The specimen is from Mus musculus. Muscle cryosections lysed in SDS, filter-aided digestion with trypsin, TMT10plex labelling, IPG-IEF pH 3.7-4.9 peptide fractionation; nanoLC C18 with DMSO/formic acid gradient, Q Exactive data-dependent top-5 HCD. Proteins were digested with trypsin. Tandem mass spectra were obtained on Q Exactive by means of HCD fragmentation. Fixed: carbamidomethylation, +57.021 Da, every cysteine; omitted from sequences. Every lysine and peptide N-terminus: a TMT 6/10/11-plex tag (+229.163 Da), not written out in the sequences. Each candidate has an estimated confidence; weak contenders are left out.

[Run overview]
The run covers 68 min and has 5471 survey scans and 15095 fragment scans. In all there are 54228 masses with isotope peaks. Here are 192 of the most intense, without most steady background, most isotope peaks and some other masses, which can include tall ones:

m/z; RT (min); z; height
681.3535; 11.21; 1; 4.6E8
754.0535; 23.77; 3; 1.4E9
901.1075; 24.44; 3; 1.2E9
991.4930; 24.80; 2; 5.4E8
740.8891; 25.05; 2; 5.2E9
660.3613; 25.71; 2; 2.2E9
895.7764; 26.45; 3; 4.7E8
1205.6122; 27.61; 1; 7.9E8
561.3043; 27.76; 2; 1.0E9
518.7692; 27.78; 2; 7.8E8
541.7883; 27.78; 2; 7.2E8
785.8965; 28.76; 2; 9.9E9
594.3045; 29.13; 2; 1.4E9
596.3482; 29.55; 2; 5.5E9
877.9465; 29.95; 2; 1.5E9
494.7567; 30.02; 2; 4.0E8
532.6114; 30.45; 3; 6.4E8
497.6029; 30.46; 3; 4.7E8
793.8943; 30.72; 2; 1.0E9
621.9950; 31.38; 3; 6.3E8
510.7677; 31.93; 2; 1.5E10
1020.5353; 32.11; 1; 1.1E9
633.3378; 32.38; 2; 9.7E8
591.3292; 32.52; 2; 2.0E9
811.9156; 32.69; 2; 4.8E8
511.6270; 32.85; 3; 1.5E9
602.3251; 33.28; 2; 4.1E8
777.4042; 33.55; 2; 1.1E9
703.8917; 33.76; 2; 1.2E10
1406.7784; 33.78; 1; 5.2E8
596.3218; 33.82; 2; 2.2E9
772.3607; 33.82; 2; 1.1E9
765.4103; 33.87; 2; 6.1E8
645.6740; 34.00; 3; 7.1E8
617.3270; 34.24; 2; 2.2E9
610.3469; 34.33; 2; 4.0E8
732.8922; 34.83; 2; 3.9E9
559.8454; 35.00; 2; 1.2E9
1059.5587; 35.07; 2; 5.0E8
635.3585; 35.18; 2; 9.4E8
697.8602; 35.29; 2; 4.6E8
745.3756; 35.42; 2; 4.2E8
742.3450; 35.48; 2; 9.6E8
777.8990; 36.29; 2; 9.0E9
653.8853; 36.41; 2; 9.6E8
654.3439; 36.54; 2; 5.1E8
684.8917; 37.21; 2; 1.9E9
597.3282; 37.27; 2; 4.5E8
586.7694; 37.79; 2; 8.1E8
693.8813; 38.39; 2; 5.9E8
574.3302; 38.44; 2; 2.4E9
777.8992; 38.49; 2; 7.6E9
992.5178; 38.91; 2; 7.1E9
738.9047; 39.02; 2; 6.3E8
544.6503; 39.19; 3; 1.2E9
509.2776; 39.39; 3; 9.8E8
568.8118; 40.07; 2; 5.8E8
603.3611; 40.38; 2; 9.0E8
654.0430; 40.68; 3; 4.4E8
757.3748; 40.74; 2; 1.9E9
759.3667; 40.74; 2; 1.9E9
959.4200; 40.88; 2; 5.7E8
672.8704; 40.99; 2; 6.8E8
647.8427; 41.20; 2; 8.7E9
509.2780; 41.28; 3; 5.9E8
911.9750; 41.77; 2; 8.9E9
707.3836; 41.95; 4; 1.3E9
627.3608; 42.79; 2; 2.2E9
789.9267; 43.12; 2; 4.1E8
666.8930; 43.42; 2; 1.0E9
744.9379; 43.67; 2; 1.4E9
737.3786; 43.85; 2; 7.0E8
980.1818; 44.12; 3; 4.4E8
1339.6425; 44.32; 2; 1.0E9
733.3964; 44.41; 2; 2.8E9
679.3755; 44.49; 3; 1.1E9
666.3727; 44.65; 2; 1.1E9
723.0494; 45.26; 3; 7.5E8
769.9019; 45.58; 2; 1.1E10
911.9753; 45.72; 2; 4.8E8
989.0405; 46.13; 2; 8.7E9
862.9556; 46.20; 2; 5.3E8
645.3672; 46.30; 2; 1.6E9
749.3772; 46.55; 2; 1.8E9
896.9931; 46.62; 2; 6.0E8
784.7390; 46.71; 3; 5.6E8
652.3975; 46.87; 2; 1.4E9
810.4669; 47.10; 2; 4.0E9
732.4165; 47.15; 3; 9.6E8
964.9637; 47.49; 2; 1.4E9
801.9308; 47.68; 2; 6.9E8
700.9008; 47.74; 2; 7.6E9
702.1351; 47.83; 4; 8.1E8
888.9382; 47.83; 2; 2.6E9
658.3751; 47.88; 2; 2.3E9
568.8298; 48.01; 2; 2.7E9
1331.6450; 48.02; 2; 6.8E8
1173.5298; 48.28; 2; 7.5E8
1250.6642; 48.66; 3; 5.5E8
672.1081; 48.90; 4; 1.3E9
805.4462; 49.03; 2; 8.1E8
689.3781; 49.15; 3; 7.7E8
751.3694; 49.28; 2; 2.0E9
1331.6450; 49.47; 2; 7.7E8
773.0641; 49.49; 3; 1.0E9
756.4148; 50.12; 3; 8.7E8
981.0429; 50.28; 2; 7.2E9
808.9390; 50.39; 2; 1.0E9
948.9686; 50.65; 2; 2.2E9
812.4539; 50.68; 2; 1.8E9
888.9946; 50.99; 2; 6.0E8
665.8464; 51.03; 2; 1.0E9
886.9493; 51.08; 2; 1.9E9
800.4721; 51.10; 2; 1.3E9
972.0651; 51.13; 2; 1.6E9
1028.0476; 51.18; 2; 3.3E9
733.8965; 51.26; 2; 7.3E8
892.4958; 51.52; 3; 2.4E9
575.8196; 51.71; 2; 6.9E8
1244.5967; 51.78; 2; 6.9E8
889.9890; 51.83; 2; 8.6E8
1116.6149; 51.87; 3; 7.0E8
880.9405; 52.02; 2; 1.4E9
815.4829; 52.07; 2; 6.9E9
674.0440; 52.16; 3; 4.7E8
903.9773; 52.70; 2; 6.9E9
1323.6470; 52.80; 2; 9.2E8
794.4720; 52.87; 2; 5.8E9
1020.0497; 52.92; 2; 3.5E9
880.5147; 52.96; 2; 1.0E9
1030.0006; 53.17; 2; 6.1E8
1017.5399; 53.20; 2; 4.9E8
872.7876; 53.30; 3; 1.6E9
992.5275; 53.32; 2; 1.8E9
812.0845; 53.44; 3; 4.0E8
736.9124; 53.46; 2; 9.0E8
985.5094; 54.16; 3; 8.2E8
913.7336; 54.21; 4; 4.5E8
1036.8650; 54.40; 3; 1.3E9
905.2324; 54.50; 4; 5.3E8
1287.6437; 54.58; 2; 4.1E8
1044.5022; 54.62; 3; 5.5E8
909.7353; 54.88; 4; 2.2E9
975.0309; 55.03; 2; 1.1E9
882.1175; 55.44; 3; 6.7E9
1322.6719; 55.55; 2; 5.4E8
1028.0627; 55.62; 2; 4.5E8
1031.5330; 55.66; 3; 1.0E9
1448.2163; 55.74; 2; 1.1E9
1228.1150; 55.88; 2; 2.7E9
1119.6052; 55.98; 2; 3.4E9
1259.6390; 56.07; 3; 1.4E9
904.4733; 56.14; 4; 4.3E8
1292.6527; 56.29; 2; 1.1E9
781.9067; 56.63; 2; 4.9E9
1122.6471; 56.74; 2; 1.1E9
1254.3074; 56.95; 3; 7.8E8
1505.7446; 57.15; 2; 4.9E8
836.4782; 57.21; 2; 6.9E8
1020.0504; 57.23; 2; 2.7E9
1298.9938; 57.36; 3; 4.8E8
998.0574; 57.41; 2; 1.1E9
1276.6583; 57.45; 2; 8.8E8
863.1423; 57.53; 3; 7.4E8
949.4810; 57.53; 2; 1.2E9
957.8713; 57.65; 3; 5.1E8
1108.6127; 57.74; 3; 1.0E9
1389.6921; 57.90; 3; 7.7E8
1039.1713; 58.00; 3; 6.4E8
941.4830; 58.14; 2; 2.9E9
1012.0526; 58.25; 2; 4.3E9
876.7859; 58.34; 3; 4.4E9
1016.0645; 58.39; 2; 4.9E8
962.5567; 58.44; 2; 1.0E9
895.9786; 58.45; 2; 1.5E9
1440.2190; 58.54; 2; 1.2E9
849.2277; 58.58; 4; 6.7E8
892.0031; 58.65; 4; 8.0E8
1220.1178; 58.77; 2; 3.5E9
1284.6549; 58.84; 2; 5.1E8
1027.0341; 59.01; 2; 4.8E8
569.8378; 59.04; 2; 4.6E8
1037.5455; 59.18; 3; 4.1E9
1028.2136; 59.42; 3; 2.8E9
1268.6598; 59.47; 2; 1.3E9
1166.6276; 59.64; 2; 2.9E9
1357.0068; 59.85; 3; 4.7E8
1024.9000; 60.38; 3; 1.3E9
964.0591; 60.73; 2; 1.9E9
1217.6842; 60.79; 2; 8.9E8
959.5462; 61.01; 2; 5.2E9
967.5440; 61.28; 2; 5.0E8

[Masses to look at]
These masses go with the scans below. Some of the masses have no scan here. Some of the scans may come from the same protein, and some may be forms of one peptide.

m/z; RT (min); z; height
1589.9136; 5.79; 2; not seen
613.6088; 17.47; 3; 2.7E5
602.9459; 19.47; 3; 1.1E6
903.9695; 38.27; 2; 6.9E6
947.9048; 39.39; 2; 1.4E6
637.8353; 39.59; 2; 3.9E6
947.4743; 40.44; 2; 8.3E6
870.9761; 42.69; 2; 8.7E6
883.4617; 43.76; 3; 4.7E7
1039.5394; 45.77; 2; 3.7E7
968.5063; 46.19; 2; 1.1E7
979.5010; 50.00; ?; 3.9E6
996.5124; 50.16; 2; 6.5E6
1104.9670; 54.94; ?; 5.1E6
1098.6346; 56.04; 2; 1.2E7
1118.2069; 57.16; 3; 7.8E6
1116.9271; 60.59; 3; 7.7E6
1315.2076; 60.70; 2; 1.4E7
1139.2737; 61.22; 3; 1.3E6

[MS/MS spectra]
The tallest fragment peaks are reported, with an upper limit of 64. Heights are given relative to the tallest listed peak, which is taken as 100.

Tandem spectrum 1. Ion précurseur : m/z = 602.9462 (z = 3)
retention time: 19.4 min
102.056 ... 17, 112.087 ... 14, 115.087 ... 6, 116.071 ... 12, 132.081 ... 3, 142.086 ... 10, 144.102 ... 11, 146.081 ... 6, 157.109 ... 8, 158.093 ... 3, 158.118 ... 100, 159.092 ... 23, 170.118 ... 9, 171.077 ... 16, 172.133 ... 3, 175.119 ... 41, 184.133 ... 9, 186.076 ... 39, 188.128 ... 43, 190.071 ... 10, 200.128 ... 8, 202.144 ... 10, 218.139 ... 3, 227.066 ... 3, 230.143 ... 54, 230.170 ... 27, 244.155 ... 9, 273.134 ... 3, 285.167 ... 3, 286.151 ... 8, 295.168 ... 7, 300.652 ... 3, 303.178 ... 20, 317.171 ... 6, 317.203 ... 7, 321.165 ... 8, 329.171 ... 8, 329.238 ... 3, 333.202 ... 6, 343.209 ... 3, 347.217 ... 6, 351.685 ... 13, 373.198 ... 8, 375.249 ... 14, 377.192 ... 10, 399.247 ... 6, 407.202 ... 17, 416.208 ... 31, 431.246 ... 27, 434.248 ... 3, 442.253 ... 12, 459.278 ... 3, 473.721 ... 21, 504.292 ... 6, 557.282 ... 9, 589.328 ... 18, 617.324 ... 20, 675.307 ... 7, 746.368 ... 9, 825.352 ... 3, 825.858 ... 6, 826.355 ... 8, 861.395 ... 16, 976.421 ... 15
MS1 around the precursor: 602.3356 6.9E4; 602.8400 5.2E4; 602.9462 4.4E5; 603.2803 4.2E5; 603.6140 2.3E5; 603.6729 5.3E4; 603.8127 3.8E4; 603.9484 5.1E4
Fragment matches:
- 175.12: y1
- 303.18: y2
- 459.28: y3
- 230.14: y3++
- 351.69: y5++
- 416.21: y6++
- 473.72: y7++
- 317.20: b1
- 431.25: b2
- 617.32: b3
- 746.37: b4
- 861.40: b5
- 976.42: b6
- 157.11: y1-H2O
- 158.09: y1-NH3
- 285.17: y2-H2O
- 286.15: y2-NH3
- 442.25: y3-NH3
- 557.28: y4-NH3
- 407.20: y6-H2O++
- 589.33: a3
- 102.06: imm. E
- 112.09: imm. R-NH3
- 159.09: imm. W
- 230.17: tag ion
Candidate: SNWEDDEQDRQR [confident, 99%]
Protein: DnaJ homolog subfamily B member 6 (Dnajb6, O54946)

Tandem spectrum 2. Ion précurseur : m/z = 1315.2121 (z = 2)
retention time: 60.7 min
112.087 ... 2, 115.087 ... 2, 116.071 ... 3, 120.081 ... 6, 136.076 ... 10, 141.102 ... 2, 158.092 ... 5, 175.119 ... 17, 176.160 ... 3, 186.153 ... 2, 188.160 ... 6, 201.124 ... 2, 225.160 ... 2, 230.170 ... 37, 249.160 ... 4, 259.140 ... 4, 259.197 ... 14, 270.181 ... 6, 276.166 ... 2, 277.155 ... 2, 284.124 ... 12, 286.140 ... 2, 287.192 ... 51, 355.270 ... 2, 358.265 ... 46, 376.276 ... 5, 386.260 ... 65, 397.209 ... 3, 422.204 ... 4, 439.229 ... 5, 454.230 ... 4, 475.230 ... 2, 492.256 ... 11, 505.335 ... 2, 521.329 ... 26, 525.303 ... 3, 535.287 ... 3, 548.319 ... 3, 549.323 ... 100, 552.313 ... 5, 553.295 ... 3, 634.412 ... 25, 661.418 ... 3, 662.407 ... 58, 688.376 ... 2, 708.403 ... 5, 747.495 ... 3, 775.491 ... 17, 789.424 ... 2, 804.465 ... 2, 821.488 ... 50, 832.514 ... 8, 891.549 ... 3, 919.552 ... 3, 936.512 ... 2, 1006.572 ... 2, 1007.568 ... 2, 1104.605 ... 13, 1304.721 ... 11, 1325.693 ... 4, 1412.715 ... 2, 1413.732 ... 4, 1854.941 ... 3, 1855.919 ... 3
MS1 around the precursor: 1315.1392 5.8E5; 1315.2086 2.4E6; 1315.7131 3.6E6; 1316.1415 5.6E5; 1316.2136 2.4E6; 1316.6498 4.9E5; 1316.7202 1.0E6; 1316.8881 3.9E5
Fragment matches:
- 175.12: y1
- 276.17: y2
- 439.23: y3
- 552.31: y4
- 708.40: y6
- 821.49: y7
- 936.51: y8
- 1104.61: y10
- 1304.72: y12
- 287.19: b1
- 386.26: b2
- 549.32: b3
- 662.41: b4
- 775.49: b5
- 832.51: b6
- 919.55: b7
- 1006.57: b8
- 1325.69: b11
- 1412.72: b12
- 158.09: y1-NH3
- 259.14: y2-NH3
- 422.20: y3-NH3
- 535.29: y4-NH3
- 804.47: y7-NH3
- 259.20: a1
- 358.27: a2
- 521.33: a3
- 634.41: a4
- 747.50: a5
- 891.55: a7
- 201.12: internal SI
- 249.16: internal YI-CO
- 270.18: internal LGV
- 277.16: internal YI
- 284.12: internal PAD
- 286.14: internal DLG
- 397.21: internal IPAD
- 454.23: internal PADLG
- 553.30: internal PADLGV
- 112.09: imm. R-NH3
- 120.08: imm. F
- 136.08: imm. Y
- 230.17: tag ion
- 1007.57: b8 13C
Candidate: GVYIIGSSGFDSIPADLGVLYTR [confident, 99%]
Protein: Saccharopine dehydrogenase-like oxidoreductase (Sccpdh, Q8R127)

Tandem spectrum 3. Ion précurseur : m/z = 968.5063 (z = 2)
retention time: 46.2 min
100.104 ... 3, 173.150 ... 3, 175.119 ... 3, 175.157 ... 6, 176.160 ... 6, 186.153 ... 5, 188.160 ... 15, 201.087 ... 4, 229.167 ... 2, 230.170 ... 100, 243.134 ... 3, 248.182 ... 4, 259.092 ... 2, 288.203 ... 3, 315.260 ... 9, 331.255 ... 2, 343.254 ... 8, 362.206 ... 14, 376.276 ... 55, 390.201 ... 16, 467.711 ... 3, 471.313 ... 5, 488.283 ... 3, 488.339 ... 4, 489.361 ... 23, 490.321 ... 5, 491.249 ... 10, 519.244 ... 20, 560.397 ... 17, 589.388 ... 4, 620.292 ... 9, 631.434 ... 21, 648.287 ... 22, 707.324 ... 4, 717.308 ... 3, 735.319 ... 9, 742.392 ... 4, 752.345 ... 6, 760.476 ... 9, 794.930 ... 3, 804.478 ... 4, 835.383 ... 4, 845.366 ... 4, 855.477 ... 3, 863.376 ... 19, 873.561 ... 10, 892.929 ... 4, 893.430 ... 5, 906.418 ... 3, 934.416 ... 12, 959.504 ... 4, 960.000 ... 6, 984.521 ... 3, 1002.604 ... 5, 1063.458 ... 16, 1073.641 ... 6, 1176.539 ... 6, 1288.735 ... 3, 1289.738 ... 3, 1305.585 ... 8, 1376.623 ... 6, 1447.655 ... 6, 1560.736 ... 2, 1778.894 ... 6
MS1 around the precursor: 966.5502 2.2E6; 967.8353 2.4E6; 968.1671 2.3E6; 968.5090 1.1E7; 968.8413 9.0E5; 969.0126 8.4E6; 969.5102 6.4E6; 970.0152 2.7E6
Fragment matches:
- 376.28: y1
- 489.36: y2
- 560.40: y3
- 631.43: y4
- 760.48: y5
- 873.56: y6
- 1002.60: y7
- 1073.64: y8
- 1288.74: y10
- 390.20: b1
- 519.24: b2
- 648.29: b3
- 735.32: b4
- 863.38: b5
- 934.42: b6
- 1063.46: b7
- 1176.54: b8
- 1305.59: b9
- 1376.62: b10
- 1447.66: b11
- 1560.74: b12
- 717.31: b4-H2O
- 845.37: b5-H2O
- 362.21: a1
- 491.25: a2
- 620.29: a3
- 707.32: a4
- 835.38: a5
- 906.42: a6
- 959.50: parent-H2O++
- 960.00: parent-NH3++
- 201.09: internal AE
- 243.13: internal EL
- 259.09: internal EE
- 230.17: tag ion
- 1289.74: y10 13C
Candidate: CEESQAELEAALK [confident, 99%]
Protein: Myosin-3 (Myh3, P13541)

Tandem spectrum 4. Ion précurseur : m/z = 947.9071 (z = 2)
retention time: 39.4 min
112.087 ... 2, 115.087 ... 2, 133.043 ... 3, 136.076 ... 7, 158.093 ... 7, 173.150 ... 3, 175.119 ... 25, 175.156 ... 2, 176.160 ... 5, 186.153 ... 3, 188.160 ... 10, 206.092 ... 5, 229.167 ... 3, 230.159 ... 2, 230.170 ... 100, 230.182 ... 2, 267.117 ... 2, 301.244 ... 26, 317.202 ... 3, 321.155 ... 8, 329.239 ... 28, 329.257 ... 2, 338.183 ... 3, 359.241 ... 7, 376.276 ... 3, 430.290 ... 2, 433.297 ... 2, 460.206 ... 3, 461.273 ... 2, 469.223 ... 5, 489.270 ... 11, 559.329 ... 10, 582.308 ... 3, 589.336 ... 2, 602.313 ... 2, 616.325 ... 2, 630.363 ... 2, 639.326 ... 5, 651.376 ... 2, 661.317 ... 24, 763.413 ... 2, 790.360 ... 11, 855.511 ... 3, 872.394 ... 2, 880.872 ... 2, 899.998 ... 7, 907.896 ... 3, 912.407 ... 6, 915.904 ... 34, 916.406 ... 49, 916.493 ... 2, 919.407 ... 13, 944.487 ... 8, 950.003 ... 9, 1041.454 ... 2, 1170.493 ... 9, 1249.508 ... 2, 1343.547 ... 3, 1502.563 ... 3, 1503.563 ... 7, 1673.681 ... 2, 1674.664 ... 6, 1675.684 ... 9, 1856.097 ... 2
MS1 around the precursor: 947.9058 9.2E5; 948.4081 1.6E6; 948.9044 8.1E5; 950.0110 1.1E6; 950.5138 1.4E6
Fragment matches:
- 175.12: y1
- 338.18: y2
- 469.22: y3
- 582.31: y4
- 329.24: b1
- 489.27: b2
- 661.32: b4
- 790.36: b5
- 919.41: b6
- 158.09: y1-NH3
- 321.16: y2-NH3
- 912.41: y7-CH4SO
- 1041.45: y8-CH4SO
- 1170.49: y9-CH4SO
- 1502.56: y12-CH4SO
- 1249.51: b9-CH4SO
- 301.24: a1
- 461.27: a2
- 915.90: parent-CH4SO++
- 112.09: imm. R-NH3
- 133.04: imm. C(cam)
- 136.08: imm. Y
- 230.17: tag ion
- 916.41: parent-CH4SO++ 13C
Candidate: VCGDEECSM[Oxidation]LMYR [confident, 99%]
Protein: Transport and Golgi organization protein 1 homolog (Mia3, Q8BI84)

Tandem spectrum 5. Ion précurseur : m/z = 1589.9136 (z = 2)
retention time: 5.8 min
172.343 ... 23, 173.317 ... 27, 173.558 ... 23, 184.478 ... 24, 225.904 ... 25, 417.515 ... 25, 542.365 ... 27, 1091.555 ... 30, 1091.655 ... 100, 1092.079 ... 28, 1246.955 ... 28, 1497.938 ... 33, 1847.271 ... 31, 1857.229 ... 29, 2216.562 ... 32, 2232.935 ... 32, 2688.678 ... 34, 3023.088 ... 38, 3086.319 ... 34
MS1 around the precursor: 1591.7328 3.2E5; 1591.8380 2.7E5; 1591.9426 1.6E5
Fragment matches: nothing assigned
Candidate: no peptide assigned

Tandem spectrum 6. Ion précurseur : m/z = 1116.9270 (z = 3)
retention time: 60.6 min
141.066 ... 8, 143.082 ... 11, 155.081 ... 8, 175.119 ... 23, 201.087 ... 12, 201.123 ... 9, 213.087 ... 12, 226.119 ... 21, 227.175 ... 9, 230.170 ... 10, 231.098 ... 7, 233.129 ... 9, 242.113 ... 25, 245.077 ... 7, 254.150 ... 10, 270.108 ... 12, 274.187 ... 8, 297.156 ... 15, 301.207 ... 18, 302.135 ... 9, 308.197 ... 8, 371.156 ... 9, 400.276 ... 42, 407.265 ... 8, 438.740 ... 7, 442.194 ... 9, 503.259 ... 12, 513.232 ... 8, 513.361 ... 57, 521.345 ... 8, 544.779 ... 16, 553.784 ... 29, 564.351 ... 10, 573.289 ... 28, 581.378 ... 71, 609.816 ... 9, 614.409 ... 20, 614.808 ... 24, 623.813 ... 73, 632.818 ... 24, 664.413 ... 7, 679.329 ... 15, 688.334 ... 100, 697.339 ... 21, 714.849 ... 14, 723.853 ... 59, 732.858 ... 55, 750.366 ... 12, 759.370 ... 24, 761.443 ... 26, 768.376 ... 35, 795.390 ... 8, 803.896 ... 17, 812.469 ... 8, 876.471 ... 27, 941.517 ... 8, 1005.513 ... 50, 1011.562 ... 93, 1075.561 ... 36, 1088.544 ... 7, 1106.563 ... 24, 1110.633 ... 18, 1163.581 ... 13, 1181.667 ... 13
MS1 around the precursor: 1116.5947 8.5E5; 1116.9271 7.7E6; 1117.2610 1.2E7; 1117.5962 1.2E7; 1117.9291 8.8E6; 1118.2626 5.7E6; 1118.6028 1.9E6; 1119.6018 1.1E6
Fragment matches:
- 175.12: y1
- 274.19: y2
- 581.38: y5
- 1075.56: y9
- 301.21: b1
- 400.28: b2
- 513.36: b3
- 614.41: b4
- 761.44: b5
- 876.47: b6
- 1005.51: b7
- 1106.56: b8
- 1163.58: b9
- 564.35: y5-NH3
- 664.41: y6-CH4SO
- 1011.56: y9-CH4SO
- 1110.63: y10-CH4SO
- 1181.67: y11-CH4SO
- 812.47: b6-CH4SO
- 941.52: b7-CH4SO
- 1088.54: b8-H2O
- 302.14: internal TEA
- 308.20: internal PPI
- 407.27: internal PPIV
- 230.17: tag ion
Candidate: AVLTM[Oxidation]DETGTEAAAATVLLAVPYSM[Oxidation]PPIVR [probable, 90%]
Protein: a variant or close relative of Alpha-1-antitrypsin 1-1 (Serpina1a, P07758)

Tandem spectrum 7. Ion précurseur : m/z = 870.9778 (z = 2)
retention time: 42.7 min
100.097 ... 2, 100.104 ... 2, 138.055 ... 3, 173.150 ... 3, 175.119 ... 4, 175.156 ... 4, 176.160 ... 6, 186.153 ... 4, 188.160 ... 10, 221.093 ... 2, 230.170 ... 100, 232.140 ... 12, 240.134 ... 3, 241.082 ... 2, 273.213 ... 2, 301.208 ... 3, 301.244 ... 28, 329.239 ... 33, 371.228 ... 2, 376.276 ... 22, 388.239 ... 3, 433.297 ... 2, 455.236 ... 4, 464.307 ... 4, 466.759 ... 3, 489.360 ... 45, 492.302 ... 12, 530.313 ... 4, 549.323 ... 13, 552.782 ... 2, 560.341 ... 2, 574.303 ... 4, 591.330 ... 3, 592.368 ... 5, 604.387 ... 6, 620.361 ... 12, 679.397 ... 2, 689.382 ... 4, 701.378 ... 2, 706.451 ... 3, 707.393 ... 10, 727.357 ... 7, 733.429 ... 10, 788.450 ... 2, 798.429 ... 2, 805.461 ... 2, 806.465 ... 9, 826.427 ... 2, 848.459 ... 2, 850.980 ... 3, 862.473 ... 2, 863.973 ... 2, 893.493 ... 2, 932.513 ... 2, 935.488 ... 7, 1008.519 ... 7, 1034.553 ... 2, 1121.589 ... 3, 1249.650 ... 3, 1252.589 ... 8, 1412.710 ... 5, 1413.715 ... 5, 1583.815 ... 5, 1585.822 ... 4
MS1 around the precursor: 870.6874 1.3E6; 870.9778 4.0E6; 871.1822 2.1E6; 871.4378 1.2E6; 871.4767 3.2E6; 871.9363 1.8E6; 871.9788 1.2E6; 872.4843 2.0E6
Fragment matches:
- 376.28: y1
- 489.36: y2
- 604.39: y3
- 733.43: y4
- 848.46: y5
- 935.49: y6
- 1034.55: y7
- 1121.59: y8
- 1249.65: y10
- 1412.71: y11
- 329.24: b1
- 492.30: b2
- 549.32: b3
- 620.36: b4
- 707.39: b5
- 806.47: b6
- 893.49: b7
- 1008.52: b8
- 1252.59: b10
- 552.78: y8-NH3++
- 689.38: b5-H2O
- 788.45: b6-H2O
- 301.24: a1
- 464.31: a2
- 592.37: a4
- 679.40: a5
- 221.09: internal YG
- 230.17: tag ion
- 1413.72: y11 13C
Candidate: VYGASVSDEDLK [confident, 99%]
Protein: MICOS complex subunit Mic19 (Chchd3, Q9CRB9)

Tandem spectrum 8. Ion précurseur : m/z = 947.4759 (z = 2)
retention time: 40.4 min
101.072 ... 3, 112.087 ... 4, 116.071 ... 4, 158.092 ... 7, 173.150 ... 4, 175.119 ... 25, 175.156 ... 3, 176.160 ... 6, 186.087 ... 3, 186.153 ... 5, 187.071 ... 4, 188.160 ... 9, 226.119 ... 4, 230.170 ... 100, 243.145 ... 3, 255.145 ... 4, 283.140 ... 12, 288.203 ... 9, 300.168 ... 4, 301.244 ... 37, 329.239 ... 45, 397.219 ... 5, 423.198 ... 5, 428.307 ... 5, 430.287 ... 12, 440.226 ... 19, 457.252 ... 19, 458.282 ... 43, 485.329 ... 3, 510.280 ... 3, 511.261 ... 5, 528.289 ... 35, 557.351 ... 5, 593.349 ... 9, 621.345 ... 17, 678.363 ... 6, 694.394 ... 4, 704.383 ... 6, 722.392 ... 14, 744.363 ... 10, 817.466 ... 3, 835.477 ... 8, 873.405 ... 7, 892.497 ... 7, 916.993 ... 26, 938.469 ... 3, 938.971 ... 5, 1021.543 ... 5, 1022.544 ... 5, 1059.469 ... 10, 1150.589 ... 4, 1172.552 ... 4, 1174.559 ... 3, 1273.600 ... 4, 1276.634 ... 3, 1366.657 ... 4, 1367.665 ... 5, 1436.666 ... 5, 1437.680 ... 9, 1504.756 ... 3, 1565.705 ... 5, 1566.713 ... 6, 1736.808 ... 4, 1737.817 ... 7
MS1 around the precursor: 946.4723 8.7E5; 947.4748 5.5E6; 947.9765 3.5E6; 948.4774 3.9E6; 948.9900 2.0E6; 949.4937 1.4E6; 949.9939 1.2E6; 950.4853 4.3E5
Fragment matches:
- 175.12: y1
- 457.25: y4
- 528.29: y5
- 744.36: y7
- 873.41: y8
- 1059.47: y10
- 1172.55: y11
- 1273.60: y12
- 1436.67: y13
- 1565.71: y14
- 329.24: b1
- 458.28: b2
- 621.35: b3
- 722.39: b4
- 835.48: b5
- 892.50: b6
- 1021.54: b7
- 1150.59: b8
- 1366.66: b10
- 158.09: y1-NH3
- 440.23: y4-NH3
- 511.26: y5-NH3
- 704.38: b4-H2O
- 817.47: b5-H2O
- 301.24: a1
- 430.29: a2
- 593.35: a3
- 694.39: a4
- 938.47: parent-H2O++
- 186.09: internal GQ
- 187.07: internal GE
- 226.12: internal APG
- 283.14: internal PGQ
- 101.07: imm. Q
- 112.09: imm. R-NH3
- 230.17: tag ion
- 938.97: parent-H2O++ 13C
- 1022.54: b7 13C
- 1367.67: b10 13C
- 1437.68: y13 13C
- 1566.71: y14 13C
Candidate: VEYTLGEESEAPGQR [confident, 99%]
Protein: Eukaryotic translation initiation factor 4 gamma 1 (Eif4g1, Q6NZJ6)

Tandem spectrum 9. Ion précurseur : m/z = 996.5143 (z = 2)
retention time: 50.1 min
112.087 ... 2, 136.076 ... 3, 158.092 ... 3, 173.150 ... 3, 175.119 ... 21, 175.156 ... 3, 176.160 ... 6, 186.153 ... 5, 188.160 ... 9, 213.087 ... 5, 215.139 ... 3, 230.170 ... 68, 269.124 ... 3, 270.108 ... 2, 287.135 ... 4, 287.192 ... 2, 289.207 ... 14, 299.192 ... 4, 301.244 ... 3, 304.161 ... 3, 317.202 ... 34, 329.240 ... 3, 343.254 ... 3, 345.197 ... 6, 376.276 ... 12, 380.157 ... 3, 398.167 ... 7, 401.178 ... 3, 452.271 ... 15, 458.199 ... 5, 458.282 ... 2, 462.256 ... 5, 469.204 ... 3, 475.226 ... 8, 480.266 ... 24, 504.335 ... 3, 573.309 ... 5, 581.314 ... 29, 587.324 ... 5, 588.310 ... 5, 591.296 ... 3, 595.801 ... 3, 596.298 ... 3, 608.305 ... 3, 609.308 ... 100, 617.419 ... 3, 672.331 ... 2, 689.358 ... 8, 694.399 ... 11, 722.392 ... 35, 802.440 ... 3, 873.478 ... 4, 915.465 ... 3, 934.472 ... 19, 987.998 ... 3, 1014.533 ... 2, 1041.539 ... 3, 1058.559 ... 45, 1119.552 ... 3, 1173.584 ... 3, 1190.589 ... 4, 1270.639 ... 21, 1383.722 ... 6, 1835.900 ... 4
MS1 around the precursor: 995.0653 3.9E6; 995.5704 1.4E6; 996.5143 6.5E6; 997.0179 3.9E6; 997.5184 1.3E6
Fragment matches:
- 175.12: y1
- 304.16: y2
- 475.23: y4
- 588.31: y5
- 689.36: y6
- 802.44: y7
- 873.48: y8
- 1058.56: y10
- 1173.58: y11
- 1270.64: y12
- 1383.72: y13
- 317.20: b1
- 480.27: b2
- 609.31: b3
- 722.39: b4
- 934.47: b6
- 1119.55: b8
- 1190.59: b9
- 158.09: y1-NH3
- 287.14: y2-NH3
- 401.18: y3-NH3
- 458.20: y4-NH3
- 672.33: y6-NH3
- 1041.54: y10-NH3
- 462.26: b2-H2O
- 591.30: b3-H2O
- 289.21: a1
- 452.27: a2
- 581.31: a3
- 694.40: a4
- 988.00: parent-NH3++
- 213.09: internal PD
- 215.14: internal IT
- 270.11: internal PDG
- 398.17: internal PDGQ
- 469.20: internal PDGQA
- 112.09: imm. R-NH3
- 136.08: imm. Y
- 230.17: tag ion
Candidate: SYELPDGQAITIGNER [likely, 75%]

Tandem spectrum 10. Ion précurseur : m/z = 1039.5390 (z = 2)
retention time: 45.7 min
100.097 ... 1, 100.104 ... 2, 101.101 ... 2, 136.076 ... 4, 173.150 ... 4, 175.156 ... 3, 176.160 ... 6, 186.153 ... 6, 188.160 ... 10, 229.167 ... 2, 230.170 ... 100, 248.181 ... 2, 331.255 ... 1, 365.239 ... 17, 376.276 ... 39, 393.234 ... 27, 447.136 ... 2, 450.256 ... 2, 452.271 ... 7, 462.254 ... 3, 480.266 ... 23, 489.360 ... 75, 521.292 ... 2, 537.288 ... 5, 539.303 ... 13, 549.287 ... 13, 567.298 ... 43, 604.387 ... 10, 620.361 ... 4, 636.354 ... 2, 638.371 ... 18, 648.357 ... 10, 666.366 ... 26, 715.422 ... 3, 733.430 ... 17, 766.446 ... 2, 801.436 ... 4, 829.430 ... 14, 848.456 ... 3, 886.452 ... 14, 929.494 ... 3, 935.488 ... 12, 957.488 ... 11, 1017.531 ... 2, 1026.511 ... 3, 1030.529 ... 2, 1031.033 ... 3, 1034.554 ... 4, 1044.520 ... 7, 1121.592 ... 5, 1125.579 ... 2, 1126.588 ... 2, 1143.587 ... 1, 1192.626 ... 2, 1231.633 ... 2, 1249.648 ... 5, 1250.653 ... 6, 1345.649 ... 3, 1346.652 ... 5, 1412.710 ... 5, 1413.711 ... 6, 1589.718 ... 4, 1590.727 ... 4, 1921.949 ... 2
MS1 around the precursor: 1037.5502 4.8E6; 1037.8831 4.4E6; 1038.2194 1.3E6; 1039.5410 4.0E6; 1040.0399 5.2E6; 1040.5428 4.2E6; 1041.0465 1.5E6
Compared with scan 7, this peptide measures about 337.12 Da heavier. The peaks in common include that scan's y3, y4, y5, y6, y7, y8, y10 and y11. Shifted by that mass: scan 7's b1 to 666.37 (b4 here), b2 to 829.43 (b5 here), b3 to 886.45 (b6 here), b4 to 957.49 (b7 here), b5 to 1044.52 (b8 here).
Fragment matches:
- 376.28: y1
- 489.36: y2
- 604.39: y3
- 733.43: y4
- 848.46: y5
- 935.49: y6
- 1034.55: y7
- 1121.59: y8
- 1192.63: y9
- 1249.65: y10
- 1412.71: y11
- 393.23: b1
- 480.27: b2
- 567.30: b3
- 666.37: b4
- 829.43: b5
- 886.45: b6
- 957.49: b7
- 1044.52: b8
- 1143.59: b9
- 1345.65: b11
- 1589.72: b13
- 715.42: y4-H2O
- 1017.53: y7-NH3
- 1231.63: y10-H2O
- 462.25: b2-H2O
- 549.29: b3-H2O
- 648.36: b4-H2O
- 1026.51: b8-H2O
- 1125.58: b9-H2O
- 365.24: a1
- 452.27: a2
- 539.30: a3
- 638.37: a4
- 801.44: a5
- 929.49: a7
- 1030.53: parent-H2O++
- 1031.03: parent-NH3++
- 447.14: internal SDED
- 136.08: imm. Y
- 230.17: tag ion
- 1126.59: b9-H2O 13C
- 1250.65: y10 13C
- 1346.65: b11 13C
- 1413.71: y11 13C
- 1590.73: b13 13C
Candidate: YSSVYGASVSDEDLK [confident, 99%]
Protein: MICOS complex subunit Mic19 (Chchd3, Q9CRB9)

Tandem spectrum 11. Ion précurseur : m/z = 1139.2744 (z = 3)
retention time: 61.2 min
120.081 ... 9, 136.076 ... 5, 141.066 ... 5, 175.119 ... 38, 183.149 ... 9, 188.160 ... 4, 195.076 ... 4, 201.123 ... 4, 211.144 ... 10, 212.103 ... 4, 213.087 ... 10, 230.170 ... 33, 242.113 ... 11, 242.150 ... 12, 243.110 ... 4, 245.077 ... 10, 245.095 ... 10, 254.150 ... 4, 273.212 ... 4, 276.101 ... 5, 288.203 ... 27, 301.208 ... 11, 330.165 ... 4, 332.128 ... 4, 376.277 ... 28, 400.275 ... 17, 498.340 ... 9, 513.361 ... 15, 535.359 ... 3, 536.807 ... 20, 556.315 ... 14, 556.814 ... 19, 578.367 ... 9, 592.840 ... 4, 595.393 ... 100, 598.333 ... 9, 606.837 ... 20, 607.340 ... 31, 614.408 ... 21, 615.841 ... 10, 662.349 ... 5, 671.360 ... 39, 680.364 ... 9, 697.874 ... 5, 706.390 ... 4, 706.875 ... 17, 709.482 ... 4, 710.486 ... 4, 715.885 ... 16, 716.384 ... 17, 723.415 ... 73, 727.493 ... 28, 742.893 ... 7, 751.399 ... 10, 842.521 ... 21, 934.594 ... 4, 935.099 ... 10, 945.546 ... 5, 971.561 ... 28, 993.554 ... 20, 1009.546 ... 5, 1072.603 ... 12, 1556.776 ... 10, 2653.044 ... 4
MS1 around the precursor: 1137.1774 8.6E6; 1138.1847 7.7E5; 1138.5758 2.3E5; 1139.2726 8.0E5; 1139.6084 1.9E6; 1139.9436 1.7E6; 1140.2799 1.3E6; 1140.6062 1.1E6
Fragment matches:
- 175.12: y1
- 288.20: y2
- 498.34: y4
- 595.39: y5
- 301.21: b1
- 400.28: b2
- 513.36: b3
- 614.41: b4
- 727.49: b5
- 842.52: b6
- 971.56: b7
- 1072.60: b8
- 578.37: y5-NH3
- 993.55: y9-CH4SO
- 709.48: b5-H2O
- 273.21: a1
- 242.15: internal AAV
- 330.17: internal TID
- 332.13: internal PM[Oxidation]S
- 230.17: tag ion
Candidate: AVLTIDETGTEAAAVTVLQM[Oxidation]VPM[Oxidation]SMPPILR [possible, 45%]; AVLTIDETGTEAAAVTVLQM[Oxidation]VPMSM[Oxidation]PPILR [unlikely, 30%]; AVLTIDETGTEAAAVTVLQMVPM[Oxidation]SM[Oxidation]PPILR [unlikely, 10%]
Protein: Alpha-1-antitrypsin 1-1 (Serpina1a, P07758)

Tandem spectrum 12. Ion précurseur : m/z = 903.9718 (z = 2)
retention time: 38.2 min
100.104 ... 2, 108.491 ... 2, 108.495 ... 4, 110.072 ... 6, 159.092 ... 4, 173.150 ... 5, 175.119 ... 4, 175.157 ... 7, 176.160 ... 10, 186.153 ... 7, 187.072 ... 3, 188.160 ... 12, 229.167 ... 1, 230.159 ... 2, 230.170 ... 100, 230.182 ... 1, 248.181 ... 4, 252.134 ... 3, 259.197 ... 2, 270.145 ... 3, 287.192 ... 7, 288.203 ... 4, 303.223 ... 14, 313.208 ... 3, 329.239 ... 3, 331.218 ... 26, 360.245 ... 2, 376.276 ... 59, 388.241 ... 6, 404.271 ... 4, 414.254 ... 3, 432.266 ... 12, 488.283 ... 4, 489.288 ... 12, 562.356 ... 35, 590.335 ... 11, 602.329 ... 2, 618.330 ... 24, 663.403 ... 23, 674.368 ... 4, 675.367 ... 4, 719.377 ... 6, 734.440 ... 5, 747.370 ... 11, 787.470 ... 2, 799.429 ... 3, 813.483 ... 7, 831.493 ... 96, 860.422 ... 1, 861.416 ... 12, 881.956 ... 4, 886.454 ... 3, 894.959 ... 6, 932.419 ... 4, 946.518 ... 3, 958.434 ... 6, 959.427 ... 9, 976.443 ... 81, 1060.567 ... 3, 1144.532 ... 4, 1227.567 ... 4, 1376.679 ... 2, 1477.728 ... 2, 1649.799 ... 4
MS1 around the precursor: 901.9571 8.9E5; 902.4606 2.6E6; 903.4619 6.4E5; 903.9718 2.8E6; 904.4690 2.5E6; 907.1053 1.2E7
Fragment matches:
- 376.28: y1
- 562.36: y2
- 663.40: y3
- 734.44: y4
- 831.49: y5
- 946.52: y6
- 1060.57: y7
- 331.22: b1
- 432.27: b2
- 489.29: b3
- 618.33: b4
- 747.37: b5
- 861.42: b6
- 976.44: b7
- 1144.53: b9
- 813.48: y5-H2O
- 414.25: b2-H2O
- 958.43: b7-H2O
- 1227.57: b10-H2O
- 303.22: a1
- 404.27: a2
- 590.34: a4
- 719.38: a5
- 894.96: parent-H2O++
- 187.07: internal GE
- 252.13: internal PAT-H2O
- 270.15: internal PAT
- 159.09: imm. W
- 230.17: tag ion
Candidate: TTGEENDPATWK [confident, 99%]
Protein: Isoform 6 of Dynamin-1-like protein (Dnm1l, Q8K1M6-6)

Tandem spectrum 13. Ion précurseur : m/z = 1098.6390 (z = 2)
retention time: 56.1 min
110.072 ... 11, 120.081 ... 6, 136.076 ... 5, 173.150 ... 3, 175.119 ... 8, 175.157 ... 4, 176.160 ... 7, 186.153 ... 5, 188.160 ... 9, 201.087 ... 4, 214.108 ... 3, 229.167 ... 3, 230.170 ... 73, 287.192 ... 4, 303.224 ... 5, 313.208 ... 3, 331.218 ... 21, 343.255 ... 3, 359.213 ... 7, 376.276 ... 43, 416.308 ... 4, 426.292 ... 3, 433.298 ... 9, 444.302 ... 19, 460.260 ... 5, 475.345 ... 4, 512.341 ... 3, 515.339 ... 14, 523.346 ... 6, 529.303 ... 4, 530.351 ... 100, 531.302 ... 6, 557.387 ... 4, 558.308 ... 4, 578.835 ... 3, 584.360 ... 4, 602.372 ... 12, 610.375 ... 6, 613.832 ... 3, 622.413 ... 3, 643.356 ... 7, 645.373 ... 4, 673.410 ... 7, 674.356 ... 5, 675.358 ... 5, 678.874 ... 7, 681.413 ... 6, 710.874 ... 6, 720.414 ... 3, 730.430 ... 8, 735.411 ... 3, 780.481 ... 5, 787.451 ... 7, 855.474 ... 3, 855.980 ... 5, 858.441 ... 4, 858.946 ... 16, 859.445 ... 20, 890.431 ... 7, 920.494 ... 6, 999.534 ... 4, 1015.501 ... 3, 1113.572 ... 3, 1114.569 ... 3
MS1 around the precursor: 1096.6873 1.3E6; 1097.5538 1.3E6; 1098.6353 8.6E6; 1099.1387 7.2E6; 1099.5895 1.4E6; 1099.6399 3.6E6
Fragment matches:
- 376.28: y1
- 433.30: y2
- 530.35: y3
- 645.37: y4
- 331.22: b1
- 444.30: b2
- 515.34: b3
- 602.37: b4
- 673.41: b5
- 730.43: b6
- 787.45: b7
- 999.53: b9
- 1113.57: b10
- 512.34: y3-H2O
- 426.29: b2-H2O
- 584.36: b4-H2O
- 303.22: a1
- 416.31: a2
- 230.17: tag ion
- 1114.57: b10 13C
Candidate: TLASAGGPDNLVLLDPGK [confident, 99%]
Protein: Alpha-adducin (Add1, Q9QYC0)

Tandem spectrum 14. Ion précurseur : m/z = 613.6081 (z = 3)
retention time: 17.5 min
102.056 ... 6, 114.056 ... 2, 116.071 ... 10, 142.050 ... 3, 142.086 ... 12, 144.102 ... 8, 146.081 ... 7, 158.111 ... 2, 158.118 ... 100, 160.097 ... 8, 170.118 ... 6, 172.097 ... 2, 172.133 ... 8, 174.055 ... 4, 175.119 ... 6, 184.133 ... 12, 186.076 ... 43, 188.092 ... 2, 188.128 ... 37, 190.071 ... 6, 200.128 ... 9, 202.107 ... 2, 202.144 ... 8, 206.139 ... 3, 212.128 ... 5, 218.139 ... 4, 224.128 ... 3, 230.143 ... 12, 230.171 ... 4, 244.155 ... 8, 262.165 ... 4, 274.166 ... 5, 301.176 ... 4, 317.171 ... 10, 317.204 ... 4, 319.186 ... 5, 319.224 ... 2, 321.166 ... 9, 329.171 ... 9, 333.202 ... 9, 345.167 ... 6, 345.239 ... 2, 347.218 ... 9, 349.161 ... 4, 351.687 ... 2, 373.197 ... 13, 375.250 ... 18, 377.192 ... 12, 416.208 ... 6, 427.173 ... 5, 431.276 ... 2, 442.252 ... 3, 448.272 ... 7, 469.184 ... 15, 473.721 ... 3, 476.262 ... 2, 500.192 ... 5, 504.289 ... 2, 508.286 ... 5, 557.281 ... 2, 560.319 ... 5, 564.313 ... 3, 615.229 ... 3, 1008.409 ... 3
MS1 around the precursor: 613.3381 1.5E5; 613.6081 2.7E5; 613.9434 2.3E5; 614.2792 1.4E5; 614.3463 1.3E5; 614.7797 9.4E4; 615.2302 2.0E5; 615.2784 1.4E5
Fragment matches:
- 175.12: y1
- 230.14: y3++
- 351.69: y5++
- 416.21: y6++
- 473.72: y7++
- 317.20: b1
- 1008.41: b6
- 442.25: y3-NH3
- 557.28: y4-NH3
- 102.06: imm. E
- 230.17: tag ion
Candidate: SNW[Dioxidation]EDDEQDRQR [unlikely, 35%]
Protein: DnaJ homolog subfamily B member 6 (Dnajb6, O54946), if the peptide is right

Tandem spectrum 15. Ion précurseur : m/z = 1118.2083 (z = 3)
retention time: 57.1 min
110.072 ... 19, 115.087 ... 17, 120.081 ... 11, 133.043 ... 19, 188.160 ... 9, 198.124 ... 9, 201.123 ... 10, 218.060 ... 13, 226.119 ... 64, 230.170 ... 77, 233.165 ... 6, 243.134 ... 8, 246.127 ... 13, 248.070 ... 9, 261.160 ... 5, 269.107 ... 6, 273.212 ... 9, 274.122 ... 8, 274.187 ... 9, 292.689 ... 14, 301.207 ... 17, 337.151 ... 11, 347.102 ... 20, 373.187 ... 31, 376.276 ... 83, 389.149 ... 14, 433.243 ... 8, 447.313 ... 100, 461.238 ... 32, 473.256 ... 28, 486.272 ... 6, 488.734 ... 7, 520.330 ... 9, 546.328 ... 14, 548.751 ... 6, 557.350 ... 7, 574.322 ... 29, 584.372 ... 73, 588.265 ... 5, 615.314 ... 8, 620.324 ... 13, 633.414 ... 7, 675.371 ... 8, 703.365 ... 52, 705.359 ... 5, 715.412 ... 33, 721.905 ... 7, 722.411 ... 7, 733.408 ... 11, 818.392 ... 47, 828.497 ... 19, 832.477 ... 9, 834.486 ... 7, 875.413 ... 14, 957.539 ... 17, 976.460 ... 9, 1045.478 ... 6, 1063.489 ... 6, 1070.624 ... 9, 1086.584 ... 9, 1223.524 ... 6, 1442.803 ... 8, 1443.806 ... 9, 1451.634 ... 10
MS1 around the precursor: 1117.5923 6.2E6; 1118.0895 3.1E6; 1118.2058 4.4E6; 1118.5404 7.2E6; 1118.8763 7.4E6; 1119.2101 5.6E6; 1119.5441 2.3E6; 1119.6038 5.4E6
Fragment matches:
- 376.28: y1
- 447.31: y2
- 584.37: y3
- 292.69: y3++
- 715.41: y4
- 828.50: y5
- 957.54: y6
- 1070.62: y7
- 1442.80: y10
- 721.91: y10++
- 301.21: b1
- 461.24: b2
- 574.32: b3
- 703.37: b4
- 818.39: b5
- 875.41: b6
- 976.46: b7
- 1063.49: b8
- 1223.52: b9
- 1451.63: b11
- 1045.48: b8-H2O
- 273.21: a1
- 433.24: a2
- 546.33: a3
- 675.37: a4
- 198.12: internal PQ-CO
- 218.06: internal CG
- 226.12: internal PQ
- 233.17: internal FL-CO
- 243.13: internal IE
- 246.13: internal CI-CO
- 248.07: internal SC
- 261.16: internal FL
- 269.11: internal MH
- 274.12: internal CI
- 347.10: internal CGE
- 373.19: internal PQF
- 389.15: internal CID
- 486.27: internal PQFL
- 615.31: internal PQFLE
- 110.07: imm. H
- 120.08: imm. F
- 133.04: imm. C(cam)
- 230.17: tag ion
- 722.41: y10++ 13C
- 1443.81: y10 13C
Candidate: ACIEN[Deamidated]GTSCIDICGEPQFLELMHAK [confident, 99%]
Protein: Saccharopine dehydrogenase-like oxidoreductase (Sccpdh, Q8R127)

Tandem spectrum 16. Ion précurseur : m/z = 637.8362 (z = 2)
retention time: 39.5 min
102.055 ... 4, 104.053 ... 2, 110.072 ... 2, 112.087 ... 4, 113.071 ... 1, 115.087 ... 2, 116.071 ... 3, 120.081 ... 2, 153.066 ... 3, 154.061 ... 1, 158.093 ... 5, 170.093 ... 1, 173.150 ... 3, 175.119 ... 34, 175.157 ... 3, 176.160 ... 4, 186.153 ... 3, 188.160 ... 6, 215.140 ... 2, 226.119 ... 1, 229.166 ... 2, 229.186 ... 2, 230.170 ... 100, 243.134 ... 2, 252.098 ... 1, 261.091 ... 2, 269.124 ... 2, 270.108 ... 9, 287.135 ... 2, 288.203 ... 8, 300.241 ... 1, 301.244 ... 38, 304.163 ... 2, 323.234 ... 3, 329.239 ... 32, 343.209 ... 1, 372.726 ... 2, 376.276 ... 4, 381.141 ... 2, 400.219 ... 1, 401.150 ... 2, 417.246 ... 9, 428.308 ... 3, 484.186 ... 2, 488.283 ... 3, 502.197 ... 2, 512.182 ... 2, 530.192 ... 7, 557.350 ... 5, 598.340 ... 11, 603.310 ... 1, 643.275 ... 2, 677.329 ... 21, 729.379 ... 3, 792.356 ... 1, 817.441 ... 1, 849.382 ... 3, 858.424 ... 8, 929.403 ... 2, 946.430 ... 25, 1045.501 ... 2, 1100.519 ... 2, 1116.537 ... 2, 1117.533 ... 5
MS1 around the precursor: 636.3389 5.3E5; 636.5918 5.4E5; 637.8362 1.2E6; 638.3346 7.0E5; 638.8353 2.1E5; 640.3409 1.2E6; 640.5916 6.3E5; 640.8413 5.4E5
Fragment matches:
- 175.12: y1
- 304.16: y2
- 417.25: y3
- 677.33: y5
- 792.36: y6
- 849.38: y7
- 946.43: y8
- 329.24: b1
- 598.34: b4
- 729.38: b5
- 858.42: b6
- 158.09: y1-NH3
- 287.14: y2-NH3
- 400.22: y3-NH3
- 929.40: y8-NH3
- 301.24: a1
- 215.14: internal EI-CO
- 243.13: internal EI
- 261.09: internal ME
- 270.11: internal PGD
- 401.15: internal PGDM
- 530.19: internal PGDME
- 643.28: internal PGDMEI
- 102.06: imm. E
- 104.05: imm. M
- 112.09: imm. R-NH3
- 230.17: tag ion
Candidate: VPGDMEIER [confident, 99%]
Protein: Cytoglobin (Cygb, Q9CX80)

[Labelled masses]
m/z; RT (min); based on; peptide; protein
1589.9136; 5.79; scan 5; unlabelled; -
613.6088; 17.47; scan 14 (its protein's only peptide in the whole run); SNW[Dioxidation]EDDEQDRQR (only a guess); Dnajb6, if the peptide is right (rests on one peptide)
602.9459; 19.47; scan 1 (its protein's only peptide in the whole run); SNWEDDEQDRQR; Dnajb6 (rests on one peptide)
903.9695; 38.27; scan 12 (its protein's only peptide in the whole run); TTGEENDPATWK; Dnm1l (rests on one peptide)
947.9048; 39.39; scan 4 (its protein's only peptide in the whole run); VCGDEECSM[Oxidation]LMYR; Mia3 (rests on one peptide)
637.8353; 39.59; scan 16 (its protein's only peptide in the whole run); VPGDMEIER; Cygb (rests on one peptide)
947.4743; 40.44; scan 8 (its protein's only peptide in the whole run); VEYTLGEESEAPGQR; Eif4g1 (rests on one peptide)
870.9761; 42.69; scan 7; VYGASVSDEDLK; Chchd3
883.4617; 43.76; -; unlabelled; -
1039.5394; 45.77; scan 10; YSSVYGASVSDEDLK; Chchd3
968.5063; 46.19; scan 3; CEESQAELEAALK; Myh3
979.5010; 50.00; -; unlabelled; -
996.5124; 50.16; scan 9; SYELPDGQAITIGNER (uncertain); -
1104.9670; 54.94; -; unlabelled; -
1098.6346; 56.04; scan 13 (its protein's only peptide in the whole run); TLASAGGPDNLVLLDPGK; Add1 (rests on one peptide)
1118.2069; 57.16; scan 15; ACIEN[Deamidated]GTSCIDICGEPQFLELMHAK; Sccpdh
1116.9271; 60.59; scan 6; AVLTM[Oxidation]DETGTEAAAATVLLAVPYSM[Oxidation]PPIVR; a variant or close relative of Serpina1a
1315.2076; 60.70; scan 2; GVYIIGSSGFDSIPADLGVLYTR; Sccpdh
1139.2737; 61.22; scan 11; AVLTIDETGTEAAAVTVLQM[Oxidation]VPM[Oxidation]SMPPILR (site uncertain); Serpina1a

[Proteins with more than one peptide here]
- Scans 2 and 15: 2 peptides of Saccharopine dehydrogenase-like oxidoreductase (Sccpdh, Q8R127). These scans cover residues 112-136 and 145-167 of its 429 residues.
- Scans 6 and 11: 2 peptides of Alpha-1-antitrypsin 1-1 (Serpina1a, P07758) or of its close relatives.
- Scans 7 and 10: 2 peptides of MICOS complex subunit Mic19 (Chchd3, Q9CRB9). These scans cover residues 49-63 of its 227 residues.